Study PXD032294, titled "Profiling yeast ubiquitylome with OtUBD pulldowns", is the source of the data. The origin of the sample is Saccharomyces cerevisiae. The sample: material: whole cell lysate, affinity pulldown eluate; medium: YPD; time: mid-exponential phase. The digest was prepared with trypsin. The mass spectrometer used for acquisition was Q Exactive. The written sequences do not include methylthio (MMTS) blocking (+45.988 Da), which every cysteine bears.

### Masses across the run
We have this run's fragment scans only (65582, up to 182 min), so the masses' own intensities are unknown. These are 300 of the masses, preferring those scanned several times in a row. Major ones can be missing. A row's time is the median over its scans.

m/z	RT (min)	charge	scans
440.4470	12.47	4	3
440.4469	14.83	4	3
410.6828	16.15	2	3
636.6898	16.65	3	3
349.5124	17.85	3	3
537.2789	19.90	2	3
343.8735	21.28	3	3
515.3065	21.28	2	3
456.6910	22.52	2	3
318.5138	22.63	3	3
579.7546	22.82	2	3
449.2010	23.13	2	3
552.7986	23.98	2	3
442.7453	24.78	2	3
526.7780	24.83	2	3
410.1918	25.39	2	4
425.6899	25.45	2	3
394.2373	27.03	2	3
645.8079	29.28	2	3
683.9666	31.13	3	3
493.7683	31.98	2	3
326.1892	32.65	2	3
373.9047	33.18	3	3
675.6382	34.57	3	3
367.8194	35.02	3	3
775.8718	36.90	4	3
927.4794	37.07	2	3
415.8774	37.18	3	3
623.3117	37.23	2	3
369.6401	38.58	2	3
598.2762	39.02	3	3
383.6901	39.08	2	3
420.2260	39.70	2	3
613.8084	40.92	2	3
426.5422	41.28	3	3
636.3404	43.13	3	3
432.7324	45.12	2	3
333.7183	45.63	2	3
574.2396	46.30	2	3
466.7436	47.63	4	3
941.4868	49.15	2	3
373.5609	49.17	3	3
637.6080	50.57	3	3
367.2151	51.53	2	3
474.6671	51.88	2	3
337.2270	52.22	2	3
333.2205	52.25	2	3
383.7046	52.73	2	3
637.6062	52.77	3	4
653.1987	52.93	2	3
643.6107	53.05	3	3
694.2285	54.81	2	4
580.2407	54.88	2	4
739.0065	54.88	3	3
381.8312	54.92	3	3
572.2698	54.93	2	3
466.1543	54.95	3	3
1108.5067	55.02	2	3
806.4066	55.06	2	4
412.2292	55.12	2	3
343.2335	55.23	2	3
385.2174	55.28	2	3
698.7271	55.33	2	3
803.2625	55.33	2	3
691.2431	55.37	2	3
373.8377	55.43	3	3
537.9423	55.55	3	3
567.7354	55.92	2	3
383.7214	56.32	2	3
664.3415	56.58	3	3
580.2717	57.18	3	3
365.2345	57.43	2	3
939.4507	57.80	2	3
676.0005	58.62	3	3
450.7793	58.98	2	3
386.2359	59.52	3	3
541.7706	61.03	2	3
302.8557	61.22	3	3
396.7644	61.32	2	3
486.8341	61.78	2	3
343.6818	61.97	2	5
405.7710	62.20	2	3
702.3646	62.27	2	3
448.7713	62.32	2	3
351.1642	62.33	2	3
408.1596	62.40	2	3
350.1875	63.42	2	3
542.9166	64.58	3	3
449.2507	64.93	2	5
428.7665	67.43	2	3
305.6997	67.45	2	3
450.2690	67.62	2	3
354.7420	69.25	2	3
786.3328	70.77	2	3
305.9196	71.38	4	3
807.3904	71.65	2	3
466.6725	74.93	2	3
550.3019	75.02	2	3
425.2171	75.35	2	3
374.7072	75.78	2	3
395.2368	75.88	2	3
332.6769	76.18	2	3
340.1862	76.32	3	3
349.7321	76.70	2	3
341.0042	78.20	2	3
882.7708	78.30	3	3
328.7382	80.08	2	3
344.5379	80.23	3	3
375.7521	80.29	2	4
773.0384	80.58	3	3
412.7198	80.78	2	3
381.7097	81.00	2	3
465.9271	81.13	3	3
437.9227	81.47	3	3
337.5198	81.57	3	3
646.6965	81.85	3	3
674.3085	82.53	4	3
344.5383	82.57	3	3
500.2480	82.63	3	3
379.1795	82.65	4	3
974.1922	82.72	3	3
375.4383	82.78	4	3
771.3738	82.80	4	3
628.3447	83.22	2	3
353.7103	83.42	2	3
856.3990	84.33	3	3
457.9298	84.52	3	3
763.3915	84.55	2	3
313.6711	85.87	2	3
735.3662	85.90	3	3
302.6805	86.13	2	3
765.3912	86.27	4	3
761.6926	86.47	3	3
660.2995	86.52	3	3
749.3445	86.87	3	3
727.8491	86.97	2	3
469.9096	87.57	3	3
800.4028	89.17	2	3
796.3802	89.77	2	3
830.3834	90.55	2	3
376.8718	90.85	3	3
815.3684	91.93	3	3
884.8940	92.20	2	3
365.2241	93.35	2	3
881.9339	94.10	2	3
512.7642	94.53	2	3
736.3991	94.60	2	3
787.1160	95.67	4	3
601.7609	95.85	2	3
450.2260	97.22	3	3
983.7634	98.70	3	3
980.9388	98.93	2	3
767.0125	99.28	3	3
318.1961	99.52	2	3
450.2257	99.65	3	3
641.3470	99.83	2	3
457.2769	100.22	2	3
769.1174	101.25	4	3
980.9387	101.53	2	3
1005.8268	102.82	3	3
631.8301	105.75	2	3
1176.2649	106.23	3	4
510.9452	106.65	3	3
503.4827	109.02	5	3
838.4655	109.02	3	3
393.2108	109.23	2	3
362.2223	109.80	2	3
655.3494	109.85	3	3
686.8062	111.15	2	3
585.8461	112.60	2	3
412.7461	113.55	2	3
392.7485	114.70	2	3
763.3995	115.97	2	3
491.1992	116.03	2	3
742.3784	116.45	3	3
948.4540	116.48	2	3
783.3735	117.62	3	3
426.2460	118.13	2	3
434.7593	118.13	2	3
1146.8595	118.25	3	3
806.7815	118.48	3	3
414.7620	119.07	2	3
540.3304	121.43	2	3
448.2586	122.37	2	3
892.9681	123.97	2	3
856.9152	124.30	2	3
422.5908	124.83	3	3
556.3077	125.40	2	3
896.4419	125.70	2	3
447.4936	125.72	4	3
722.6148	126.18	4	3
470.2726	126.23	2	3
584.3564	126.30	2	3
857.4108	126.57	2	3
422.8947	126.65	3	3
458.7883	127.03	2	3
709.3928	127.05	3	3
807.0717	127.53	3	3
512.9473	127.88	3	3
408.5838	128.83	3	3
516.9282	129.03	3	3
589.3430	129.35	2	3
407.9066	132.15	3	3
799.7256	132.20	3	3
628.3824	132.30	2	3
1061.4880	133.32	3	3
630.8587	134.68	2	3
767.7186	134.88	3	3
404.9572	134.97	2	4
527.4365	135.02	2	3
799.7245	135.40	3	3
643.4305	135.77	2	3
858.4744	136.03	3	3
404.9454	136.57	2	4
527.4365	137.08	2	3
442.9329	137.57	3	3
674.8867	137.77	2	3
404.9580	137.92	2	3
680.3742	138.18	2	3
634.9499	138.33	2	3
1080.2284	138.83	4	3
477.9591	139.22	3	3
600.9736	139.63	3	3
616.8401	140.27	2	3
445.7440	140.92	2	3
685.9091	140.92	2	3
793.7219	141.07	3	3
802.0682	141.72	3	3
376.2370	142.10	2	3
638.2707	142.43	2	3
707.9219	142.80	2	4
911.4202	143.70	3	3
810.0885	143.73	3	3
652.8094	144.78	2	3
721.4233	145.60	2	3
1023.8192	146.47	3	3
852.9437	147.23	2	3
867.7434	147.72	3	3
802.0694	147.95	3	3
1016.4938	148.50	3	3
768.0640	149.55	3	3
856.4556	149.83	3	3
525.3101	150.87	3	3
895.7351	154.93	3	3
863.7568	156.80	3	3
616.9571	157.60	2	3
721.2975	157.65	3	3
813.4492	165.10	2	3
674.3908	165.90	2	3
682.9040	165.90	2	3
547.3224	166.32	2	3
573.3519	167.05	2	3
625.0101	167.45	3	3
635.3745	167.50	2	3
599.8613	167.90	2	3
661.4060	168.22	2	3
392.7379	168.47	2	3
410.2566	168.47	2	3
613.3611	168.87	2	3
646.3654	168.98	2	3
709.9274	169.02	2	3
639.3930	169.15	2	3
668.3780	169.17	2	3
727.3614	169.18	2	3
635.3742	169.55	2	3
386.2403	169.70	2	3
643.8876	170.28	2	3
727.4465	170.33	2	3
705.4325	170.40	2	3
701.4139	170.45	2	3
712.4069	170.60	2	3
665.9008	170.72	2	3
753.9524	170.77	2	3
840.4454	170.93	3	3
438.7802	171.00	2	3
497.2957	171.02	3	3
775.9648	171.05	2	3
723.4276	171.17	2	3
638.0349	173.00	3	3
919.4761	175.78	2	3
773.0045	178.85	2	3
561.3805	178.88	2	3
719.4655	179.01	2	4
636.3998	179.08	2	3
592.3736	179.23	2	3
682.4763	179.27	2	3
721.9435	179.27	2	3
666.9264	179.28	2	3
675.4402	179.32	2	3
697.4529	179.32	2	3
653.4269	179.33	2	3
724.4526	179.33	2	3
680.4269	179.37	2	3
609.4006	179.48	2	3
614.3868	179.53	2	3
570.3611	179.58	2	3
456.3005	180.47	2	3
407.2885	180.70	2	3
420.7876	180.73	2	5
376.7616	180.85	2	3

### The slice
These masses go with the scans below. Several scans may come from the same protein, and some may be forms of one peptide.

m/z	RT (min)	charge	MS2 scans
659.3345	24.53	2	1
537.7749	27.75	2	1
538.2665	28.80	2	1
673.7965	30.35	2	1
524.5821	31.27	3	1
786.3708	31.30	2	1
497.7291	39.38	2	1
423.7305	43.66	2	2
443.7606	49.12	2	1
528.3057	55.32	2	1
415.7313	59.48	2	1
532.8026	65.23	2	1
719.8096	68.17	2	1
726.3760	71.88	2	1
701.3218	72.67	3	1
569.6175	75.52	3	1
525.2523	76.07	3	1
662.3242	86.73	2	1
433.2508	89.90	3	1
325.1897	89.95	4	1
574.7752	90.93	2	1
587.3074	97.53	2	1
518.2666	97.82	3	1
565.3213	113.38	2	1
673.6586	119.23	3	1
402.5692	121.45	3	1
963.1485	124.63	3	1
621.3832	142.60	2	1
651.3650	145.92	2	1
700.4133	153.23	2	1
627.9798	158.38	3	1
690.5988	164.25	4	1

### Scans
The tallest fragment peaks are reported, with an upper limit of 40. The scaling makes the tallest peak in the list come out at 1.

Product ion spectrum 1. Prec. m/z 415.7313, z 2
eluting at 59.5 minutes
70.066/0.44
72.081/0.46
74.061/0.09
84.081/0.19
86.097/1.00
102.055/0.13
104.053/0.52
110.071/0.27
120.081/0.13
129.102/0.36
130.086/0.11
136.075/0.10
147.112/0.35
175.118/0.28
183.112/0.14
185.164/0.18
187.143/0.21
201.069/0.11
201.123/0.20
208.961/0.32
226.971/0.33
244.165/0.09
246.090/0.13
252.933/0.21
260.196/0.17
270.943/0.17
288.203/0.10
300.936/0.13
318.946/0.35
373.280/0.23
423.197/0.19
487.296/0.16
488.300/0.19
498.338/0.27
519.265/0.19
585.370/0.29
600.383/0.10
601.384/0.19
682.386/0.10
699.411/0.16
Assignments: 175.118 is y1, 288.203 is y2, 498.338 is y4, 585.370 is y5, 699.411 is y6, 246.090 is b2, 682.386 is y6-NH3, 70.066 is immonium P, 86.097 is immonium L/I, 104.053 is immonium M
Suggested sequence: MNSPILR
Probability correct: 99%
Next best: none close
Source protein: Protein DSE1 (DSE1, P40077)

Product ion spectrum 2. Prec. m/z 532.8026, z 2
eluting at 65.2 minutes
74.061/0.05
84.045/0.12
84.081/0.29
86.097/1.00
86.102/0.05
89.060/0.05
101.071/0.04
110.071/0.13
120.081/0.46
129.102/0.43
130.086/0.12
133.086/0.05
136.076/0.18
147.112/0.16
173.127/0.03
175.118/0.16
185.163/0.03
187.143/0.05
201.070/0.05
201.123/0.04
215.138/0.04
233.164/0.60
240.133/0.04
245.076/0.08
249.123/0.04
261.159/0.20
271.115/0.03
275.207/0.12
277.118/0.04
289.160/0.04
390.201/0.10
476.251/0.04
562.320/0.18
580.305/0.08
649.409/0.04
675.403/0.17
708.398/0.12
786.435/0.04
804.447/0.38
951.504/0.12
Assignments: 147.112 is y1, 275.207 is y2, 562.320 is y5, 675.403 is y6, 804.447 is y7, 951.504 is y8, 261.159 is b2, 390.201 is b3, 129.102 is y1-H2O, 130.086 is y1-NH3, 786.435 is y7-H2O, 233.164 is a2, 173.127 is IS-CO internal, 201.123 is IS internal, 249.123 is FE-CO internal, 277.118 is FE internal, 84.045 is immonium E-H2O, 84.081 is immonium K-NH3, 86.097 is immonium L/I, 120.081 is immonium F
Suggested sequence: LFEISAEKK
Probability correct: 99%
Next best: none close
Source protein: Protein DSE1 (DSE1, P40077)

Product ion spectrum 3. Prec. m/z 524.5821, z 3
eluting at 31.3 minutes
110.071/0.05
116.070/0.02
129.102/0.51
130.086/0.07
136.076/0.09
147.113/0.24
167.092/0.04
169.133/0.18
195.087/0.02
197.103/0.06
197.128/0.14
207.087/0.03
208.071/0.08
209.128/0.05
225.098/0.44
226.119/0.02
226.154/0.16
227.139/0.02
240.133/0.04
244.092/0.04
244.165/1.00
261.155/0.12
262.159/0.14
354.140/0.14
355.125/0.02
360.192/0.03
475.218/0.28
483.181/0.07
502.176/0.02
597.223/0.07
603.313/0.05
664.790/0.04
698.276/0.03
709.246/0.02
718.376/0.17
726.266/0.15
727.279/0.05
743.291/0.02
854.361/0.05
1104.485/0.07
Assignments: 147.113 is y1, 244.165 is y2, 718.376 is y6, 225.098 is b2, 354.140 is b3, 483.181 is b4, 597.223 is b5, 726.266 is b6, 854.361 is b7, 664.790 is b11(2+), 129.102 is y1-H2O, 130.086 is y1-NH3, 226.154 is y2-H2O, 227.139 is y2-NH3, 603.313 is y5-H2O, 207.087 is b2-H2O, 709.246 is b6-NH3, 355.125 is b6-NH3(2+), 197.103 is a2, 698.276 is a6, 169.133 is PV-CO internal, 197.128 is PV internal, 244.092 is EN internal, 360.192 is PVY internal, 475.218 is PVYD internal, 502.176 is EENE internal, 110.071 is immonium H, 136.076 is immonium Y
Suggested sequence: SHEENEKPVYDPK
Probability correct: 99%
Next best: none close
Source protein: Protein ECM21 (ECM21, P38167)

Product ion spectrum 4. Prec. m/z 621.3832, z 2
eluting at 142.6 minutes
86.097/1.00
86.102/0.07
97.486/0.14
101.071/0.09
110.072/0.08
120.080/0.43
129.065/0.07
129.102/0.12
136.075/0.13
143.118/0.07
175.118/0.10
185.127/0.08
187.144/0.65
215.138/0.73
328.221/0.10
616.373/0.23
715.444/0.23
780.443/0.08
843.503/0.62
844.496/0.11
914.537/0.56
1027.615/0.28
Assignments: 175.118 is y1, 616.373 is y6, 715.444 is y7, 843.503 is y9, 914.537 is y10, 1027.615 is y11, 215.138 is b2, 328.221 is b3, 187.144 is a2, 101.071 is AG-CO internal, 129.065 is AG internal, 185.127 is LA internal, 86.097 is immonium L/I
Suggested sequence: TLLAGAVSGLLAR
Probability correct: 99%
Next best: none close
Source protein: Mitochondrial thiamine pyrophosphate carrier 1 (TPC1, P53257)

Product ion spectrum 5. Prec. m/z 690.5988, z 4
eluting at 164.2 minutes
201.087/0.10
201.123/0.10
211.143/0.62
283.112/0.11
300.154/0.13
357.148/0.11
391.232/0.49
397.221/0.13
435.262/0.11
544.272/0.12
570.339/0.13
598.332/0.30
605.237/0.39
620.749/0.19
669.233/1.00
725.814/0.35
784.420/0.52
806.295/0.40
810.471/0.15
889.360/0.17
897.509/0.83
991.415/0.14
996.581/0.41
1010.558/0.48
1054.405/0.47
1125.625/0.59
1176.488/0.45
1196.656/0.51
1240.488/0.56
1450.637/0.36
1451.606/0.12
Assignments: 669.233 is y5, 806.295 is y6, 1054.405 is y8, 1240.488 is y9, 620.749 is y9(2+), 1450.637 is y11, 725.814 is y11(2+), 784.420 is b7, 897.509 is b8, 996.581 is b9, 1125.625 is b10, 1196.656 is b11, 605.237 is y5-CH4SO, 889.360 is y7-CH4SO, 1176.488 is y9-CH4SO, 201.087 is EA internal, 201.123 is LS internal, 211.143 is IP internal, 300.154 is VEA internal, 397.221 is PIW internal
Suggested sequence: SVLLSHFLVEAIPIWTFHPM[Oxidation]CEK
Probability correct: 90%
Next best: none close
Source protein: C-4 methylsterol oxidase ERG25 (ERG25, P53045)

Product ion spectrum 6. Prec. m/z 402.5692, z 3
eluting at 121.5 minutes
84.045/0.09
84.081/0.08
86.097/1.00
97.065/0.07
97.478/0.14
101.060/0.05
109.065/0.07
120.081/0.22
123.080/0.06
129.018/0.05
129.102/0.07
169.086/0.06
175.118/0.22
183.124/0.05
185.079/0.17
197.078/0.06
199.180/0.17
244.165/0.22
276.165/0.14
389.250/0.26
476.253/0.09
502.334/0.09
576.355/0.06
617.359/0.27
Assignments: 175.118 is y1, 276.165 is y2, 389.250 is y3, 502.334 is y4, 617.359 is y5, 476.253 is b4, 84.081 is immonium K-NH3, 86.097 is immonium L/I
Suggested sequence: KM[Oxidation]SLIDLLTR
Probability correct: 99%
Next best: none close
Source protein: Zinc-regulated transporter 3 (ZRT3, P34240)

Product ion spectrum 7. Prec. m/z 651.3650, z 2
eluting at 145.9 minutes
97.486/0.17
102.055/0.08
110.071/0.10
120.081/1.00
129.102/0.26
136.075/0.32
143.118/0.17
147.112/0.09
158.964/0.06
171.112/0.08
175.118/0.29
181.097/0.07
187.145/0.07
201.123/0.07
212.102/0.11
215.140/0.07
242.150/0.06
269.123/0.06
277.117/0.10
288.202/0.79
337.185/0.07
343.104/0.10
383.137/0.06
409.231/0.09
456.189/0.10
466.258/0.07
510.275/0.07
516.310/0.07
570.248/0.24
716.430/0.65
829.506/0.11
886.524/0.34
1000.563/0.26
Assignments: 175.118 is y1, 288.202 is y2, 516.310 is y4, 716.430 is y6, 829.506 is y7, 886.524 is y8, 1000.563 is y9, 456.189 is b5-NH3, 143.118 is GI-CO internal, 171.112 is GI internal, 201.123 is IS internal, 212.102 is PN internal, 269.123 is GPN internal, 120.081 is immonium F
Suggested sequence: FGPNGISLLDLR
Probability correct: 99%
Next best: none close
Source protein: Protein DSE1 (DSE1, P40077)

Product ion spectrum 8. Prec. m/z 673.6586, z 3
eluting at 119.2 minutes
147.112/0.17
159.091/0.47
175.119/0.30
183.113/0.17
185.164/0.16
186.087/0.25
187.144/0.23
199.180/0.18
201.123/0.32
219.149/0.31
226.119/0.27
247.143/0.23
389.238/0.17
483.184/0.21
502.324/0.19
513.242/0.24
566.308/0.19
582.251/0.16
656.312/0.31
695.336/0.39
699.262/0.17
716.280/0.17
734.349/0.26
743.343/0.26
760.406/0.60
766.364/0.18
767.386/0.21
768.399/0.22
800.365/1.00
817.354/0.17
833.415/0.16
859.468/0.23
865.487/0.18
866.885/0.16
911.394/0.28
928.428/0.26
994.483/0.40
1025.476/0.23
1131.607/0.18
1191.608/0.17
Assignments: 175.119 is y1, 656.312 is y5, 743.343 is y6, 800.365 is y7, 928.428 is y8, 1025.476 is y9, 513.242 is y9(2+), 695.336 is b6, 994.483 is b9, 911.394 is y8-NH3, 483.184 is PCHV internal, 582.251 is PCHVV internal
Suggested sequence: IPCHVVLADPQGSGFYNR
Probability correct: 90%
Next best: none close
Source protein: Putative mitochondrial cysteine synthase (MCY1, P53206)
Likely co-fragmented peptide: ANTGEENISSGTVEEILEK, charge 3, m/z 674.00; its peaks: 147.112 is y1, 186.087 is b2, 389.238 is y3, 502.324 is y4, 716.280 is b7, 760.406 is y6, 1191.608 is y11

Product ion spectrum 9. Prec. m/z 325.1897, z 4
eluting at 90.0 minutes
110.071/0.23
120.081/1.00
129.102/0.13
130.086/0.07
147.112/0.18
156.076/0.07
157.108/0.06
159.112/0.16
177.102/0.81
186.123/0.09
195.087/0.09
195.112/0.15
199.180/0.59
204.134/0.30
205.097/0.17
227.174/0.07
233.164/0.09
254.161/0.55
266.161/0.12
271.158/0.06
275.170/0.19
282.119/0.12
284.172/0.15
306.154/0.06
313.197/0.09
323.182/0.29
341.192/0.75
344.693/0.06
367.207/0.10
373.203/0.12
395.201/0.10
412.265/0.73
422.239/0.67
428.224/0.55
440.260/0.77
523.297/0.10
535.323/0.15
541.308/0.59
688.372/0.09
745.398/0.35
Assignments: 147.112 is y1, 284.172 is y2, 428.224 is y4, 541.308 is y5, 271.158 is y5(2+), 688.372 is y6, 344.693 is y6(2+), 745.398 is y7, 373.203 is y7(2+), 254.161 is b2, 341.192 is b3, 440.260 is b4, 129.102 is y1-H2O, 130.086 is y1-NH3, 266.161 is y2-H2O, 523.297 is y5-H2O, 323.182 is b3-H2O, 313.197 is a3, 412.265 is a4, 177.102 is GF-CO internal, 195.087 is GH internal, 205.097 is GF internal, 282.119 is SGH internal, 395.201 is LSGH internal, 110.071 is immonium H, 120.081 is immonium F
Suggested sequence: RPSVIGFLSGHK
Probability correct: 99%
Next best: none close
Source protein: Protein ECM21 (ECM21, P38167)

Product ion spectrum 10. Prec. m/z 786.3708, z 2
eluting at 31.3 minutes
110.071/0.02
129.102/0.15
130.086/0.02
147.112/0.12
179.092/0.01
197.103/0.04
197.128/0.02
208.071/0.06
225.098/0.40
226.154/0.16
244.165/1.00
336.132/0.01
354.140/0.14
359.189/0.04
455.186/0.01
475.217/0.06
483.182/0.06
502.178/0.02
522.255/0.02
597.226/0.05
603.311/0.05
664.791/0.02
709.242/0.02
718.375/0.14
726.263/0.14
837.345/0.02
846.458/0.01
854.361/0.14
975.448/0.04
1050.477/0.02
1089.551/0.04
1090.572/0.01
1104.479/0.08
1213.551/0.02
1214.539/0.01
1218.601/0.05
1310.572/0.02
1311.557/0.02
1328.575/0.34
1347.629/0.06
Same neutral mass as scan 3, at another charge and at about the same time. The peaks in common include scan 3's b4, b5, b6, b7, b11(2+), y1, y2 and y6.
Assignments: 147.112 is y1, 244.165 is y2, 359.189 is y3, 522.255 is y4, 718.375 is y6, 846.458 is y7, 1089.551 is y9, 1218.601 is y10, 1347.629 is y11, 225.098 is b2, 354.140 is b3, 483.182 is b4, 597.226 is b5, 726.263 is b6, 854.361 is b7, 1050.477 is b9, 1213.551 is b10, 1328.575 is b11, 664.791 is b11(2+), 129.102 is y1-H2O, 130.086 is y1-NH3, 226.154 is y2-H2O, 603.311 is y5-H2O, 336.132 is b3-H2O, 709.242 is b6-NH3, 837.345 is b7-NH3, 1310.572 is b11-H2O, 1311.557 is b11-NH3, 197.103 is a2, 455.186 is a4, 197.128 is PV internal, 475.217 is PVYD internal, 502.178 is EENE internal, 110.071 is immonium H
Suggested sequence: SHEENEKPVYDPK
Probability correct: 99%
Next best: none close
Source protein: Protein ECM21 (ECM21, P38167)

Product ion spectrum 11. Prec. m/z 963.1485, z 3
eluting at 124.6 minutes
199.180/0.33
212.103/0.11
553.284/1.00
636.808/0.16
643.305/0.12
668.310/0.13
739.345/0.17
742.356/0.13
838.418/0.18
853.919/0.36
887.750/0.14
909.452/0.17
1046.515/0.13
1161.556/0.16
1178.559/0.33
Assignments: 553.284 is y5, 668.310 is y6, 739.345 is y7, 838.418 is y8, 909.452 is y9, 1046.515 is y10, 636.808 is y12(2+), 742.356 is y14(2+), 199.180 is a2, 212.103 is PN internal, 643.305 is PPYGID internal
Suggested sequence: IIPPYGIDAYTSIPNPEHAVAN[Deamidated]GPSHR
Probability correct: 90%
Next best: none close
Source protein: Protein ECM21 (ECM21, P38167)

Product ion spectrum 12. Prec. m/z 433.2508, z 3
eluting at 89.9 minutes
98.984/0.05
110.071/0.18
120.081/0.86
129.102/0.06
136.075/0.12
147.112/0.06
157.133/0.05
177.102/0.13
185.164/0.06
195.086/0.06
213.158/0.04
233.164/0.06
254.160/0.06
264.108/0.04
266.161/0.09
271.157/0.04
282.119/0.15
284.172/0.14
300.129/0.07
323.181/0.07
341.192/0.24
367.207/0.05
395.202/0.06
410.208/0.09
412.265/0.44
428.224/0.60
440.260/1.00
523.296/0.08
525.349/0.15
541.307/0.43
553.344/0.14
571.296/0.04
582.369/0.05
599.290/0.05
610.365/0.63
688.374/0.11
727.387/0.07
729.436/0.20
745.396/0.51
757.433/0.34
Same neutral mass as scan 9, at another charge and at about the same time. The peaks in common include scan 9's b4, y1, y2, y4, y5, y5(2+), y6 and y7.
Assignments: 147.112 is y1, 284.172 is y2, 428.224 is y4, 541.307 is y5, 271.157 is y5(2+), 688.374 is y6, 745.396 is y7, 254.160 is b2, 341.192 is b3, 440.260 is b4, 553.344 is b5, 610.365 is b6, 757.433 is b7, 129.102 is y1-H2O, 266.161 is y2-H2O, 410.208 is y4-H2O, 523.296 is y5-H2O, 727.387 is y7-H2O, 323.181 is b3-H2O, 412.265 is a4, 525.349 is a5, 582.369 is a6, 729.436 is a7, 185.164 is VI-CO internal, 195.086 is GH internal, 213.158 is VI internal, 264.108 is SGH-H2O internal, 282.119 is SGH internal, 395.202 is LSGH internal, 110.071 is immonium H, 120.081 is immonium F
Suggested sequence: RPSVIGFLSGHK
Probability correct: 99%
Next best: none close
Source protein: Protein ECM21 (ECM21, P38167)

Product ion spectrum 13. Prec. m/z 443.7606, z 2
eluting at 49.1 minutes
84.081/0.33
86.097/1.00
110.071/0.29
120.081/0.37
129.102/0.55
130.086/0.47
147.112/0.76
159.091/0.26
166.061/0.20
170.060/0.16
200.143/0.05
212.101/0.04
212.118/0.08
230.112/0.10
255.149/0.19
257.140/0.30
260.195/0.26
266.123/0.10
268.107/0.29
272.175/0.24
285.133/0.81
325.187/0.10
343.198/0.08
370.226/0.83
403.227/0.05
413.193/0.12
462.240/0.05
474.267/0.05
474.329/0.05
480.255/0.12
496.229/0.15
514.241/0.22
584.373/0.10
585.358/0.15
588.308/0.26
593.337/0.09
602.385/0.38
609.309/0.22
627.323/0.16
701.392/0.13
Assignments: 147.112 is y1, 260.195 is y2, 474.329 is y4, 602.385 is y5, 370.226 is y6(2+), 285.133 is b2, 413.193 is b3, 514.241 is b4, 627.323 is b5, 129.102 is y1-H2O, 130.086 is y1-NH3, 584.373 is y5-H2O, 585.358 is y5-NH3, 496.229 is b4-H2O, 609.309 is b5-H2O, 257.140 is a2, 212.101 is QT-H2O internal, 230.112 is QT internal, 266.123 is HQ internal, 325.187 is QTI-H2O internal, 343.198 is QTI internal, 480.255 is HQTI internal, 84.081 is immonium K-NH3, 86.097 is immonium L/I, 110.071 is immonium H, 120.081 is immonium F
Suggested sequence: FHQTIIK
Probability correct: 99%
Next best: none close
Source protein: Protein ECM21 (ECM21, P38167)
Likely co-fragmented peptide: WLNAGQAK, charge 2, m/z 444.24; its peaks: 403.227 is y4, 474.267 is y5, 588.308 is y6, 701.392 is y7

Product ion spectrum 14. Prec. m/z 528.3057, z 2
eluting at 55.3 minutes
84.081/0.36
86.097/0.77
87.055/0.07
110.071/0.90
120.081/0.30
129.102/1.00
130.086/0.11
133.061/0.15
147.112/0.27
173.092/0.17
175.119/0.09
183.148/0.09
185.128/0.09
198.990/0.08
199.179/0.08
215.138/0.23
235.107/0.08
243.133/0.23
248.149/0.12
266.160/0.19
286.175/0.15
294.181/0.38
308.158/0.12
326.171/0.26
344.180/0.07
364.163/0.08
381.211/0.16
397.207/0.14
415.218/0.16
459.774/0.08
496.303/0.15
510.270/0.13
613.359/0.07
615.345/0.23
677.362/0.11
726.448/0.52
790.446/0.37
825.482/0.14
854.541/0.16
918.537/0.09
Assignments: 175.119 is y1, 677.362 is y5, 790.446 is y6, 918.537 is y7, 459.774 is y7(2+), 266.160 is b2, 726.448 is y6-CH4SO, 854.541 is y7-CH4SO, 248.149 is b2-H2O, 496.303 is p-CH4SO(2+), 84.081 is immonium K-NH3, 86.097 is immonium L/I, 110.071 is immonium H
Suggested sequence: HKLEIM[Oxidation]LR
Probability correct: 99%
Next best: none close
Source protein: Protein ECM21 (ECM21, P38167)

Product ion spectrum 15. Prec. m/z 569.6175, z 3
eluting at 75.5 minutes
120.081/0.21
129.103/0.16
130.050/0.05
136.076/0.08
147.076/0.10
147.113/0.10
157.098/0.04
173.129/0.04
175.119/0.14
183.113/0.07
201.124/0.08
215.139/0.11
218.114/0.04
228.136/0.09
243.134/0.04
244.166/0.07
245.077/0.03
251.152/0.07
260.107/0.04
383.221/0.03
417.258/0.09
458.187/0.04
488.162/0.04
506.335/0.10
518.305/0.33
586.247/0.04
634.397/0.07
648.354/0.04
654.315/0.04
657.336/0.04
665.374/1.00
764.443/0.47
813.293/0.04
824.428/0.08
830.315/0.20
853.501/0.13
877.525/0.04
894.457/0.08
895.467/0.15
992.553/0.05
Assignments: 175.119 is y1, 417.258 is y2, 518.305 is y3, 665.374 is y4, 764.443 is y5, 877.525 is y6, 992.553 is y7, 228.136 is b2, 458.187 is b4, 586.247 is b5, 830.315 is b7, 813.293 is b7-NH3, 245.077 is ED internal, 488.162 is DDQE internal, 120.081 is immonium F
Suggested sequence: LNDDQEDIVFTK[GG]R
Probability correct: 90%
Next best: none close
Source protein: Protein DSE1 (DSE1, P40077)

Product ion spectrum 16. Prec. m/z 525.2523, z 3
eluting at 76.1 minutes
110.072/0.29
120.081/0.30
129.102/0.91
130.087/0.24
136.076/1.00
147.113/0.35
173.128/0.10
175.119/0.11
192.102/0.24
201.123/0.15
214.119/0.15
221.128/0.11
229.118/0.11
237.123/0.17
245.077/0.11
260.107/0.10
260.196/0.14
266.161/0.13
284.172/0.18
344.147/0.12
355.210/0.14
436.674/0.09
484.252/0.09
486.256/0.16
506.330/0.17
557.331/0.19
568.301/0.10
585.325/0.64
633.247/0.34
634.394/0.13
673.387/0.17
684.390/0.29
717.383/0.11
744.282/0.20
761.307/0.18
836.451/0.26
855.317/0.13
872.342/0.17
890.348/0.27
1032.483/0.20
Assignments: 147.113 is y1, 284.172 is y2, 355.210 is y3, 484.252 is y4, 633.247 is y5, 761.307 is y6, 890.348 is y7, 486.256 is b4, 585.325 is b5, 684.390 is b6, 129.102 is y1-H2O, 130.087 is y1-NH3, 266.161 is y2-H2O, 744.282 is y6-NH3, 872.342 is y7-H2O, 436.674 is y7-H2O(2+), 568.301 is b5-NH3, 557.331 is a5, 201.123 is ID-CO internal, 229.118 is ID internal, 245.077 is DE internal, 344.147 is DEV internal, 110.072 is immonium H
Suggested sequence: KIDEVVEQCEAHK
Probability correct: 99%
Next best: none close
Source protein: Glutamine-dependent NAD(+) synthetase (QNS1, P38795)

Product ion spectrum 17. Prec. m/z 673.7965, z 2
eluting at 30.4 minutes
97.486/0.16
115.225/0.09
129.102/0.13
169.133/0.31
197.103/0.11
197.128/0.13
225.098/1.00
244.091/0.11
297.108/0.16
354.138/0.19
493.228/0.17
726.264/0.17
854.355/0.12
Against scan 3, this peptide measures about 225.15 Da lighter. Recurring here: that scan's b2, b3, b6 and b7. Moved by the same mass: that scan's y6 to 493.228 (y4 here).
Assignments: 297.108 is y2, 493.228 is y4, 225.098 is b2, 354.138 is b3, 726.264 is b6, 854.355 is b7, 197.103 is a2, 169.133 is PV-CO internal, 197.128 is PV internal, 244.091 is EN internal
Suggested sequence: SHEENEKPVYD
Probability correct: 99%
Next best: none close
Source protein: Protein ECM21 (ECM21, P38167)

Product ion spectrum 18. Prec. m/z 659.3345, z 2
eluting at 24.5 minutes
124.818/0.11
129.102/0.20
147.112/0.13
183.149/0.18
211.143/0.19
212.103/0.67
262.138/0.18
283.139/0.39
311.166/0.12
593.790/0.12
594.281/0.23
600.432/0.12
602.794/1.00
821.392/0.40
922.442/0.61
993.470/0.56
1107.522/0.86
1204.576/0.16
Assignments: 147.112 is y1, 262.138 is y2, 821.392 is y7, 922.442 is y8, 993.470 is y9, 1107.522 is y10, 1204.576 is y11, 602.794 is y11(2+), 211.143 is b2, 129.102 is y1-H2O, 593.790 is y11-H2O(2+), 594.281 is y11-NH3(2+), 183.149 is a2, 212.103 is PN internal, 283.139 is PNA internal
Suggested sequence: IPNATTENSKDK
Probability correct: 99%
Next best: none close
Source protein: Protein ECM21 (ECM21, P38167)

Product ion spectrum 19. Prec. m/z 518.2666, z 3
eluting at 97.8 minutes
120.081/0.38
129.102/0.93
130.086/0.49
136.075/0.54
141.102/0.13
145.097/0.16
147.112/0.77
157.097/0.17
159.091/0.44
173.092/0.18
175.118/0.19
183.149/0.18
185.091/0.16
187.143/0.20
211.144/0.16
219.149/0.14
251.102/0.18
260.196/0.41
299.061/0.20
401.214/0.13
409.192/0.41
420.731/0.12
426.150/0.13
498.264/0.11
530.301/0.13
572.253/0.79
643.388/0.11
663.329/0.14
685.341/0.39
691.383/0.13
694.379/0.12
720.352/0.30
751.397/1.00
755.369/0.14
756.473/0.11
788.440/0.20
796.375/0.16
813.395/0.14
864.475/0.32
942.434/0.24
Assignments: 147.112 is y1, 260.196 is y2, 409.192 is y3, 572.253 is y4, 685.341 is y5, 813.395 is y6, 942.434 is y7, 720.352 is y11(2+), 211.144 is b2, 129.102 is y1-H2O, 130.086 is y1-NH3, 796.375 is y6-NH3, 183.149 is a2, 157.097 is PS-CO internal, 185.091 is PS internal, 401.214 is SAK[GG] internal, 426.150 is LYC internal, 498.264 is PSAK[GG] internal, 755.369 is PSAK[GG]EQ internal, 136.075 is immonium Y
Suggested sequence: IPSAK[GG]EQLYCLK
Probability correct: 90%
Next best: none close
Source protein: C-4 methylsterol oxidase ERG25 (ERG25, P53045)

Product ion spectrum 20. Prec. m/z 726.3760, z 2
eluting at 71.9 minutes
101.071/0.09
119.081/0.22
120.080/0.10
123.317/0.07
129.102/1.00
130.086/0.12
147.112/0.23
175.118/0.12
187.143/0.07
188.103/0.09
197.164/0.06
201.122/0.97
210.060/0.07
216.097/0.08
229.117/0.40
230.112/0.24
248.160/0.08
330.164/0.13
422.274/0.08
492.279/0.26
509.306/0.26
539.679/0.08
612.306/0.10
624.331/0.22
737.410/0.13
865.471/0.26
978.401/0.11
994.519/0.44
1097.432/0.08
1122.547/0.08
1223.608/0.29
Assignments: 147.112 is y1, 422.274 is y3, 509.306 is y4, 624.331 is y5, 737.410 is y6, 865.471 is y7, 994.519 is y8, 1223.608 is y10, 612.306 is y10(2+), 229.117 is b2, 330.164 is b3, 129.102 is y1-H2O, 130.086 is y1-NH3, 492.279 is y4-NH3, 201.122 is a2, 230.112 is TQ internal, 101.071 is immonium Q, 120.080 is immonium F
Suggested sequence: DITQEQIDSFKK
Probability correct: 99%
Next best: none close
Source protein: Mevalonate kinase (ERG12, P07277)

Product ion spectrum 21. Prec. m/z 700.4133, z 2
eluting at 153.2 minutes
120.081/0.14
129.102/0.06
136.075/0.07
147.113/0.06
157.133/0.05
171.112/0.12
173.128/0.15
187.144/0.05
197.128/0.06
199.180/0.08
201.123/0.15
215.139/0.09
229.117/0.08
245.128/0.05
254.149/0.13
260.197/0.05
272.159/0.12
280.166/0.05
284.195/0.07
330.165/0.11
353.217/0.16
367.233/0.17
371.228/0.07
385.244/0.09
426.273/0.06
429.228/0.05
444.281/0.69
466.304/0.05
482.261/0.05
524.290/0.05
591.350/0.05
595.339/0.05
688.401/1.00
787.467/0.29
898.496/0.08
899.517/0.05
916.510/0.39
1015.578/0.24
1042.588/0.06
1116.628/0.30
Assignments: 147.113 is y1, 260.197 is y2, 444.281 is y4, 591.350 is y5, 688.401 is y6, 787.467 is y7, 916.510 is y8, 1015.578 is y9, 1116.628 is y10, 171.112 is b2, 284.195 is b3, 385.244 is b4, 129.102 is y1-H2O, 426.273 is y4-H2O, 898.496 is y8-H2O, 367.233 is b4-H2O, 466.304 is b5-H2O, 595.339 is b6-H2O, 173.128 is TV-CO internal, 187.144 is IT-CO internal, 197.128 is VP internal, 201.123 is TV internal, 215.139 is IT internal, 229.117 is VE internal, 245.128 is PF internal, 254.149 is GIT-H2O internal, 272.159 is GIT internal, 330.165 is TVE internal, 371.228 is GITV internal, 120.081 is immonium F
Suggested sequence: LGITVEVPFPSLK
Probability correct: 99%
Next best: none close
Source protein: C-4 methylsterol oxidase ERG25 (ERG25, P53045)

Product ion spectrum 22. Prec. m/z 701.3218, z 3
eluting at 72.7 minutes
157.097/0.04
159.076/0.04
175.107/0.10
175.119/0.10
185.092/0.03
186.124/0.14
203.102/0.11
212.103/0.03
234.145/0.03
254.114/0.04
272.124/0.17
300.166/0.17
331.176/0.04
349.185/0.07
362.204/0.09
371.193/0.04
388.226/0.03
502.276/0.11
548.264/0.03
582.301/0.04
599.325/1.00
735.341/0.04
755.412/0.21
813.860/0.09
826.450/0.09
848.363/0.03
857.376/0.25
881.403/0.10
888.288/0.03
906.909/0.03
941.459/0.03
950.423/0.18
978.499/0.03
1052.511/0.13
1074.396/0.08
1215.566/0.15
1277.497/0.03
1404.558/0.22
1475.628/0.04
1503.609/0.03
Assignments: 175.119 is y1, 388.226 is y3, 502.276 is y4, 599.325 is y5, 300.166 is y5(2+), 755.412 is y7, 826.450 is y8, 813.860 is y16(2+), 857.376 is y17(2+), 906.909 is y18(2+), 950.423 is y19(2+), 203.102 is b2, 1404.558 is b15, 1503.609 is b16, 582.301 is y5-NH3, 848.363 is y17-H2O(2+), 185.092 is b2-H2O, 272.124 is b3-H2O, 371.193 is b4-H2O, 175.107 is a2, 1475.628 is a16, 157.097 is GV internal, 212.103 is PN internal
Suggested sequence: TTSVSGPSGYSDDAGVPNVNR and a sodium ion in place of a proton (+21.982 Da), position not fixed by the fragments
Probability correct: 90%
Next best: none close
Source protein: Protein ECM21 (ECM21, P38167)

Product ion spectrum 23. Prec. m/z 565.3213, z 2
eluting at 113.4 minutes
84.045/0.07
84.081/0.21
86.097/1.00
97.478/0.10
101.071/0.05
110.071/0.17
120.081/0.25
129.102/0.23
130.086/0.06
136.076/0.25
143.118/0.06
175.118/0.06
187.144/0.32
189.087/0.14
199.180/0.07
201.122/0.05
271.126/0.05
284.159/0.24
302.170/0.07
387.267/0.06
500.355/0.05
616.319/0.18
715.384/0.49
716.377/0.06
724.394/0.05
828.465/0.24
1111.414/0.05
Assignments: 175.118 is y1, 616.319 is y5, 715.384 is y6, 828.465 is y7, 189.087 is b2, 302.170 is b3, 284.159 is b3-H2O, 201.122 is SL internal, 86.097 is immonium L/I
Suggested sequence: TSLIVWTGPR
Probability correct: 99%
Next best: none close
Source protein: Putative 6-phosphofructo-2-kinase/fructose-2,6-bisphosphatase YLR345W (YLR345W, Q06137)

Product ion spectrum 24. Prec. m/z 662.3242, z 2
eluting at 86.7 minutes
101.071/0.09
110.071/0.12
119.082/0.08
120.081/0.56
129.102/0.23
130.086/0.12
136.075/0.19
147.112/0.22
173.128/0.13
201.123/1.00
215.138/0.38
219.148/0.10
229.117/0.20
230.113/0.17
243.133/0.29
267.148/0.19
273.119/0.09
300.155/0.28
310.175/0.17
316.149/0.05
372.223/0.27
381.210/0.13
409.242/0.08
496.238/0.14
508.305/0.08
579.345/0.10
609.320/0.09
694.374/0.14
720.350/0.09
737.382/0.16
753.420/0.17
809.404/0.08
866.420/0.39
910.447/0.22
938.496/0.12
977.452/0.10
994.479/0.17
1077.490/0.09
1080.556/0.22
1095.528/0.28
Against scan 20, this peptide measures about 128.10 Da lighter. The peaks in common include that scan's b2 and y1. Shifted by that mass: that scan's y4 to 381.210 (y3 here), y5 to 496.238 (y4 here), y6 to 609.320 (y5 here), y7 to 737.382 (y6 here), y8 to 866.420 (y7 here).
Assignments: 147.112 is y1, 381.210 is y3, 496.238 is y4, 609.320 is y5, 737.382 is y6, 866.420 is y7, 994.479 is y8, 1095.528 is y9, 229.117 is b2, 129.102 is y1-H2O, 130.086 is y1-NH3, 720.350 is y6-NH3, 977.452 is y8-NH3, 201.123 is a2, 215.138 is IT internal, 230.113 is TQ internal, 316.149 is IDS internal, 101.071 is immonium Q, 120.081 is immonium F
Suggested sequence: DITQEQIDSFK
Probability correct: 99%
Next best: none close
Source protein: Mevalonate kinase (ERG12, P07277)

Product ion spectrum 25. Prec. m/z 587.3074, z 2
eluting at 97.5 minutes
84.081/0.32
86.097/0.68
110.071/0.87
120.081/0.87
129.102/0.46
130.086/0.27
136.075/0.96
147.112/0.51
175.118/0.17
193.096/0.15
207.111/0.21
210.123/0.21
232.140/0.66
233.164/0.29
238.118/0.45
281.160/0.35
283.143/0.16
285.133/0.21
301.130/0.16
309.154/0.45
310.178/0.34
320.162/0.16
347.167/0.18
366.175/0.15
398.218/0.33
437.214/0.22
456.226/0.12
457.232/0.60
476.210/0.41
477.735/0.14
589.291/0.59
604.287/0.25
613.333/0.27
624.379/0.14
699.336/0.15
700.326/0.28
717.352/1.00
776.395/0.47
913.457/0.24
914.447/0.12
Assignments: 147.112 is y1, 310.178 is y2, 613.333 is y5, 776.395 is y6, 913.457 is y7, 457.232 is y7(2+), 398.218 is b3, 129.102 is y1-H2O, 130.086 is y1-NH3, 233.164 is a2, 285.133 is FH internal, 301.130 is HY internal, 320.162 is YGV internal, 84.081 is immonium K-NH3, 86.097 is immonium L/I, 110.071 is immonium H, 120.081 is immonium F, 136.075 is immonium Y
Suggested sequence: LFHYGVFYK
Probability correct: 99%
Next best: none close
Source protein: C-4 methylsterol oxidase ERG25 (ERG25, P53045)

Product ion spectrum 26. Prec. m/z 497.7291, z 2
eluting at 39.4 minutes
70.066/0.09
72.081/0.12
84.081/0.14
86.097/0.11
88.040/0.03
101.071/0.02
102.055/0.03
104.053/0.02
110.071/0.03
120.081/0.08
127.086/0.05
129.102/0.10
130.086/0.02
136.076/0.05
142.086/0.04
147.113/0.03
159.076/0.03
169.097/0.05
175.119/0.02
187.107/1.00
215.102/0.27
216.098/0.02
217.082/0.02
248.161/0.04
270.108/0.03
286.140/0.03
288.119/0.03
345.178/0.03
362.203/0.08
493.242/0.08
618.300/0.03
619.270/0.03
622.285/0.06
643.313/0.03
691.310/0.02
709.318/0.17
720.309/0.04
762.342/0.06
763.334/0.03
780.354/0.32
Assignments: 147.113 is y1, 248.161 is y2, 362.203 is y3, 493.242 is y4, 622.285 is y5, 709.318 is y6, 780.354 is y7, 215.102 is b2, 286.140 is b3, 129.102 is y1-H2O, 130.086 is y1-NH3, 345.178 is y3-NH3, 691.310 is y6-H2O, 762.342 is y7-H2O, 763.334 is y7-NH3, 88.040 is a1, 187.107 is a2, 159.076 is AS internal, 216.098 is NT internal, 217.082 is SE internal, 270.108 is ASE-H2O internal, 288.119 is ASE internal, 72.081 is immonium V, 84.081 is immonium K-NH3, 102.055 is immonium E, 104.053 is immonium M
Suggested sequence: N[Deamidated]VASEMNTK
Probability correct: 98%
Next best: none close
Source protein: Succinate dehydrogenase [ubiquinone] cytochrome b subunit, mitochondrial (SDH3, P33421)

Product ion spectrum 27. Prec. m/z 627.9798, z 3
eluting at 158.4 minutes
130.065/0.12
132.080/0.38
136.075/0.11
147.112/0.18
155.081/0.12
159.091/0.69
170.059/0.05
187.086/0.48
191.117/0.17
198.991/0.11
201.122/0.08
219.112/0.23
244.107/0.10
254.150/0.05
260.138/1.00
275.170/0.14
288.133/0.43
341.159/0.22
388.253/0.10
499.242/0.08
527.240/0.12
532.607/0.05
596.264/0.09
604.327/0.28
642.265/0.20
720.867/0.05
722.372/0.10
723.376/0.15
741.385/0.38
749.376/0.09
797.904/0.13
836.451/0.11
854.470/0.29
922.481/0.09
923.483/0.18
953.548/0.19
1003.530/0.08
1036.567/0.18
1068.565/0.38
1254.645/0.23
Assignments: 147.112 is y1, 275.170 is y3, 388.253 is y4, 604.327 is y6, 741.385 is y7, 854.470 is y8, 953.548 is y9, 1068.565 is y10, 1254.645 is y11, 720.867 is y12(2+), 749.376 is y13(2+), 797.904 is y14(2+), 288.133 is b2, 201.122 is y2-NH3, 723.376 is y7-H2O, 836.451 is y8-H2O, 260.138 is a2, 155.081 is PG internal, 244.107 is GW internal, 341.159 is WPG internal, 527.240 is WPGW internal, 642.265 is PGWWD internal, 159.091 is immonium W
Suggested sequence: TWPGWWDVLHSELGAK
Probability correct: 99%
Next best: none close
Source protein: Pentafunctional AROM polypeptide (ARO1, P08566)

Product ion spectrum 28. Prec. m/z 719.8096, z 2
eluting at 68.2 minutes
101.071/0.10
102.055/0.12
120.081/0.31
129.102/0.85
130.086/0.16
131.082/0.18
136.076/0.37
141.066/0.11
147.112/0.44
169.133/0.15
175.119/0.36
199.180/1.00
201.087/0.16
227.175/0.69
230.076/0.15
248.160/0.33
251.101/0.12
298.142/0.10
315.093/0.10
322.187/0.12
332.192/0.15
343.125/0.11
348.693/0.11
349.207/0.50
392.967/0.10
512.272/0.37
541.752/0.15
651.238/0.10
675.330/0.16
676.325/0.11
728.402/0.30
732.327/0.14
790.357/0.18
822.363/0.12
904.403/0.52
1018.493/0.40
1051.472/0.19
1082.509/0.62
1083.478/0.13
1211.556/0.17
Assignments: 147.112 is y1, 248.160 is y2, 349.207 is y3, 512.272 is y4, 675.330 is y5, 790.357 is y6, 904.403 is y7, 1051.472 is y8, 129.102 is y1-H2O, 130.086 is y1-NH3, 141.066 is b2-H2O, 131.082 is a2, 120.081 is immonium F, 136.076 is immonium Y
Suggested sequence: ASDNFNDYYTTK
Probability correct: 99%
Next best: none close
Source protein: Protein DSE1 (DSE1, P40077)

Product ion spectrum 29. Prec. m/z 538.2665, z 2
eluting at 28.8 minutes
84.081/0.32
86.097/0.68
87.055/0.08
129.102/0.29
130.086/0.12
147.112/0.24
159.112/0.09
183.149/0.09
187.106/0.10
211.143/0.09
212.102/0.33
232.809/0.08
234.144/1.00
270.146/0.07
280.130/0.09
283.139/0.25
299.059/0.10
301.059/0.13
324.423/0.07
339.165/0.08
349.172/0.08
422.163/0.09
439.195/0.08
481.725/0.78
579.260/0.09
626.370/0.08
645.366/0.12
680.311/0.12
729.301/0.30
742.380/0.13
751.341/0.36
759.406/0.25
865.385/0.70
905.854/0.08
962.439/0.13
Against scan 18, this peptide measures about 242.14 Da lighter. Shared peaks include scan 18's b2 and y1. Moved by the same mass: that scan's y7 to 579.260 (y5 here), y8 to 680.311 (y6 here), y9 to 751.341 (y7 here), y10 to 865.385 (y8 here), y11 to 962.439 (y9 here).
Assignments: 147.112 is y1, 234.144 is y2, 349.172 is y3, 579.260 is y5, 680.311 is y6, 751.341 is y7, 865.385 is y8, 962.439 is y9, 481.725 is y9(2+), 211.143 is b2, 129.102 is y1-H2O, 130.086 is y1-NH3, 183.149 is a2, 212.102 is PN internal, 283.139 is PNA internal, 84.081 is immonium K-NH3, 86.097 is immonium L/I, 87.055 is immonium N
Suggested sequence: IPNATTEN[Deamidated]SK
Probability correct: 99%
Next best: none close
Source protein: Protein ECM21 (ECM21, P38167)

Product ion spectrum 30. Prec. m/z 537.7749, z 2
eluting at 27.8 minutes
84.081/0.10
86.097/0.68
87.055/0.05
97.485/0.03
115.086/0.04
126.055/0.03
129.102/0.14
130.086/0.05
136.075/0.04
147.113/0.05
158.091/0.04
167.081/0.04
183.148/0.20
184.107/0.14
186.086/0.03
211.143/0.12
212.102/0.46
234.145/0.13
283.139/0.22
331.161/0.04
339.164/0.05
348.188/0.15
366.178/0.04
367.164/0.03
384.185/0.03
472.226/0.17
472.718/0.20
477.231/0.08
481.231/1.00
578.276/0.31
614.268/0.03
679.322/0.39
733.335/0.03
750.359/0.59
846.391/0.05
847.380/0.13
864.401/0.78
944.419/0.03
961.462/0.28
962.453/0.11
Compared with scan 29, the neutral mass is about 0.98 Da lighter. Recurring here: scan 29's b2, y1 and y2. Moved by the same mass: that scan's y3 to 348.188, y5 to 578.276, y6 to 679.322, y7 to 750.359, y8 to 864.401.
Assignments: 147.113 is y1, 234.145 is y2, 348.188 is y3, 477.231 is y4, 578.276 is y5, 679.322 is y6, 750.359 is y7, 864.401 is y8, 961.462 is y9, 481.231 is y9(2+), 211.143 is b2, 129.102 is y1-H2O, 130.086 is y1-NH3, 331.161 is y3-NH3, 733.335 is y7-NH3, 846.391 is y8-H2O, 847.380 is y8-NH3, 944.419 is y9-NH3, 472.226 is y9-H2O(2+), 472.718 is y9-NH3(2+), 183.148 is a2, 158.091 is NA-CO internal, 184.107 is PN-CO internal, 186.086 is NA internal, 212.102 is PN internal, 283.139 is PNA internal, 384.185 is PNAT internal, 84.081 is immonium K-NH3, 86.097 is immonium L/I, 87.055 is immonium N
Suggested sequence: IPNATTENSK
Probability correct: 99%
Next best: none close
Source protein: Protein ECM21 (ECM21, P38167)

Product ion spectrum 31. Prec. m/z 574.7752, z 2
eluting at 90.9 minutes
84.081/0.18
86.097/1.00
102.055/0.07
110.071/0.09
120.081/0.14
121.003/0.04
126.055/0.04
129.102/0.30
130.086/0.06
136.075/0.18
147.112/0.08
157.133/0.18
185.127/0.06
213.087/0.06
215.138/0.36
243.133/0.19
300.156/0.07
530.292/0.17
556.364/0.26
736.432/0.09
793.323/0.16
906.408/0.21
Assignments: 147.112 is y1, 530.292 is y6, 793.323 is y8, 906.408 is y9, 243.133 is b2, 129.102 is y1-H2O, 130.086 is y1-NH3, 215.138 is a2, 84.081 is immonium K-NH3, 86.097 is immonium L/I, 102.055 is immonium E
Suggested sequence: LELCNPAGSAK
Probability correct: 90%
Next best: none close
Source protein: Putative mitochondrial cysteine synthase (MCY1, P53206)

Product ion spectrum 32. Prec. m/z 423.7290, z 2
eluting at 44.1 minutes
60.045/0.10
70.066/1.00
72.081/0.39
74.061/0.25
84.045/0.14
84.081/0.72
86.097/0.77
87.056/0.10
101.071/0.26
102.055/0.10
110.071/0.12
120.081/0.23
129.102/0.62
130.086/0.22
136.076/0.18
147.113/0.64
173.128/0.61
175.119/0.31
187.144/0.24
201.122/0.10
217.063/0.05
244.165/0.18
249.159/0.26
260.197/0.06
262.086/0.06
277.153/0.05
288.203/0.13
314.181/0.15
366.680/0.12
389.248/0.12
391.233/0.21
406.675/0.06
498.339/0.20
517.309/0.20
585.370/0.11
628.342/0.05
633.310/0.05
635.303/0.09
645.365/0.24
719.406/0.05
Against scan 1, this peptide measures about 16.00 Da heavier. Recurring here: that scan's y1, y2, y4 and y5. Moved by the same mass: that scan's b2 to 262.086.
Assignments: 175.119 is y1, 288.203 is y2, 498.339 is y4, 585.370 is y5, 262.086 is b2, 60.045 is immonium S, 70.066 is immonium P, 86.097 is immonium L/I, 87.056 is immonium N
Suggested sequence: M[Oxidation]NSPILR
Probability correct: 95%
Next best: none close
Source protein: Protein DSE1 (DSE1, P40077)

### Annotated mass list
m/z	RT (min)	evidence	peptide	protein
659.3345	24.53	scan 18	IPNATTENSKDK	ECM21
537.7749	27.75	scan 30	IPNATTENSK	ECM21
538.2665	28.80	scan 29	IPNATTEN[Deamidated]SK	ECM21
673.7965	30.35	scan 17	SHEENEKPVYD	ECM21
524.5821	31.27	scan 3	SHEENEKPVYDPK	ECM21
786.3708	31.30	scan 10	SHEENEKPVYDPK	ECM21
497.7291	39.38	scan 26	N[Deamidated]VASEMNTK	SDH3
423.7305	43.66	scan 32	M[Oxidation]NSPILR	DSE1
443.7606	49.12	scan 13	FHQTIIK	ECM21
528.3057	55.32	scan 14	HKLEIM[Oxidation]LR	ECM21
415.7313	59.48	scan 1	MNSPILR	DSE1
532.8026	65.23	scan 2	LFEISAEKK	DSE1
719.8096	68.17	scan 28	ASDNFNDYYTTK	DSE1
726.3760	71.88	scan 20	DITQEQIDSFKK	ERG12
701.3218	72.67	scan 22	TTSVSGPSGYSDDAGVPNVNR + a sodium ion in place of a proton (+21.982 Da) (site open)	ECM21
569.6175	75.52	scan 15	LNDDQEDIVFTK[GG]R	DSE1
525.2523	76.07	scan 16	KIDEVVEQCEAHK	QNS1
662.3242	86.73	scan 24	DITQEQIDSFK	ERG12
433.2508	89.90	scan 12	RPSVIGFLSGHK	ECM21
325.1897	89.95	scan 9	RPSVIGFLSGHK	ECM21
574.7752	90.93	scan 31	LELCNPAGSAK	MCY1
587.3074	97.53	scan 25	LFHYGVFYK	ERG25
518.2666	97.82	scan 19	IPSAK[GG]EQLYCLK	ERG25
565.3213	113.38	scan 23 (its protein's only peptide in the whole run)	TSLIVWTGPR	YLR345W (rests on one peptide)
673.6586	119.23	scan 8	IPCHVVLADPQGSGFYNR	MCY1
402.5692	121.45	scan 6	KM[Oxidation]SLIDLLTR	ZRT3
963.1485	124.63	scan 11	IIPPYGIDAYTSIPNPEHAVAN[Deamidated]GPSHR	ECM21
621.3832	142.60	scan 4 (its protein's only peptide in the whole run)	TLLAGAVSGLLAR	TPC1 (rests on one peptide)
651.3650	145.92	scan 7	FGPNGISLLDLR	DSE1
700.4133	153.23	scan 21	LGITVEVPFPSLK	ERG25
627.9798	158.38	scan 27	TWPGWWDVLHSELGAK	ARO1
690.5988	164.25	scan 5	SVLLSHFLVEAIPIWTFHPM[Oxidation]CEK	ERG25

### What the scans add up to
- Scans 1, 2, 7, 15, 28 and 32: 5 peptides of Protein DSE1 (DSE1, P40077). These scans cover residues 50-56, 58-69, 112-120, 280-291 and 542-554 of its 573 residues.
- Scans 3, 9, 10, 11, 12, 13, 14, 17, 18, 22, 29 and 30: 9 peptides of Protein ECM21 (ECM21, P38167). These scans cover residues 746-784, 788-807, 841-848, 958-978 and 1053-1064 of its 1117 residues.
- Scans 5, 19, 21 and 25: 4 peptides of C-4 methylsterol oxidase ERG25 (ERG25, P53045). These scans cover residues 92-139 and 162-170 of its 309 residues.
- Scans 8 and 31: 2 peptides of Putative mitochondrial cysteine synthase (MCY1, P53206). These scans cover residues 76-86 and 248-265 of its 393 residues.
- Scans 20 and 24: 2 peptides of Mevalonate kinase (ERG12, P07277). These scans cover residues 365-376 of its 443 residues.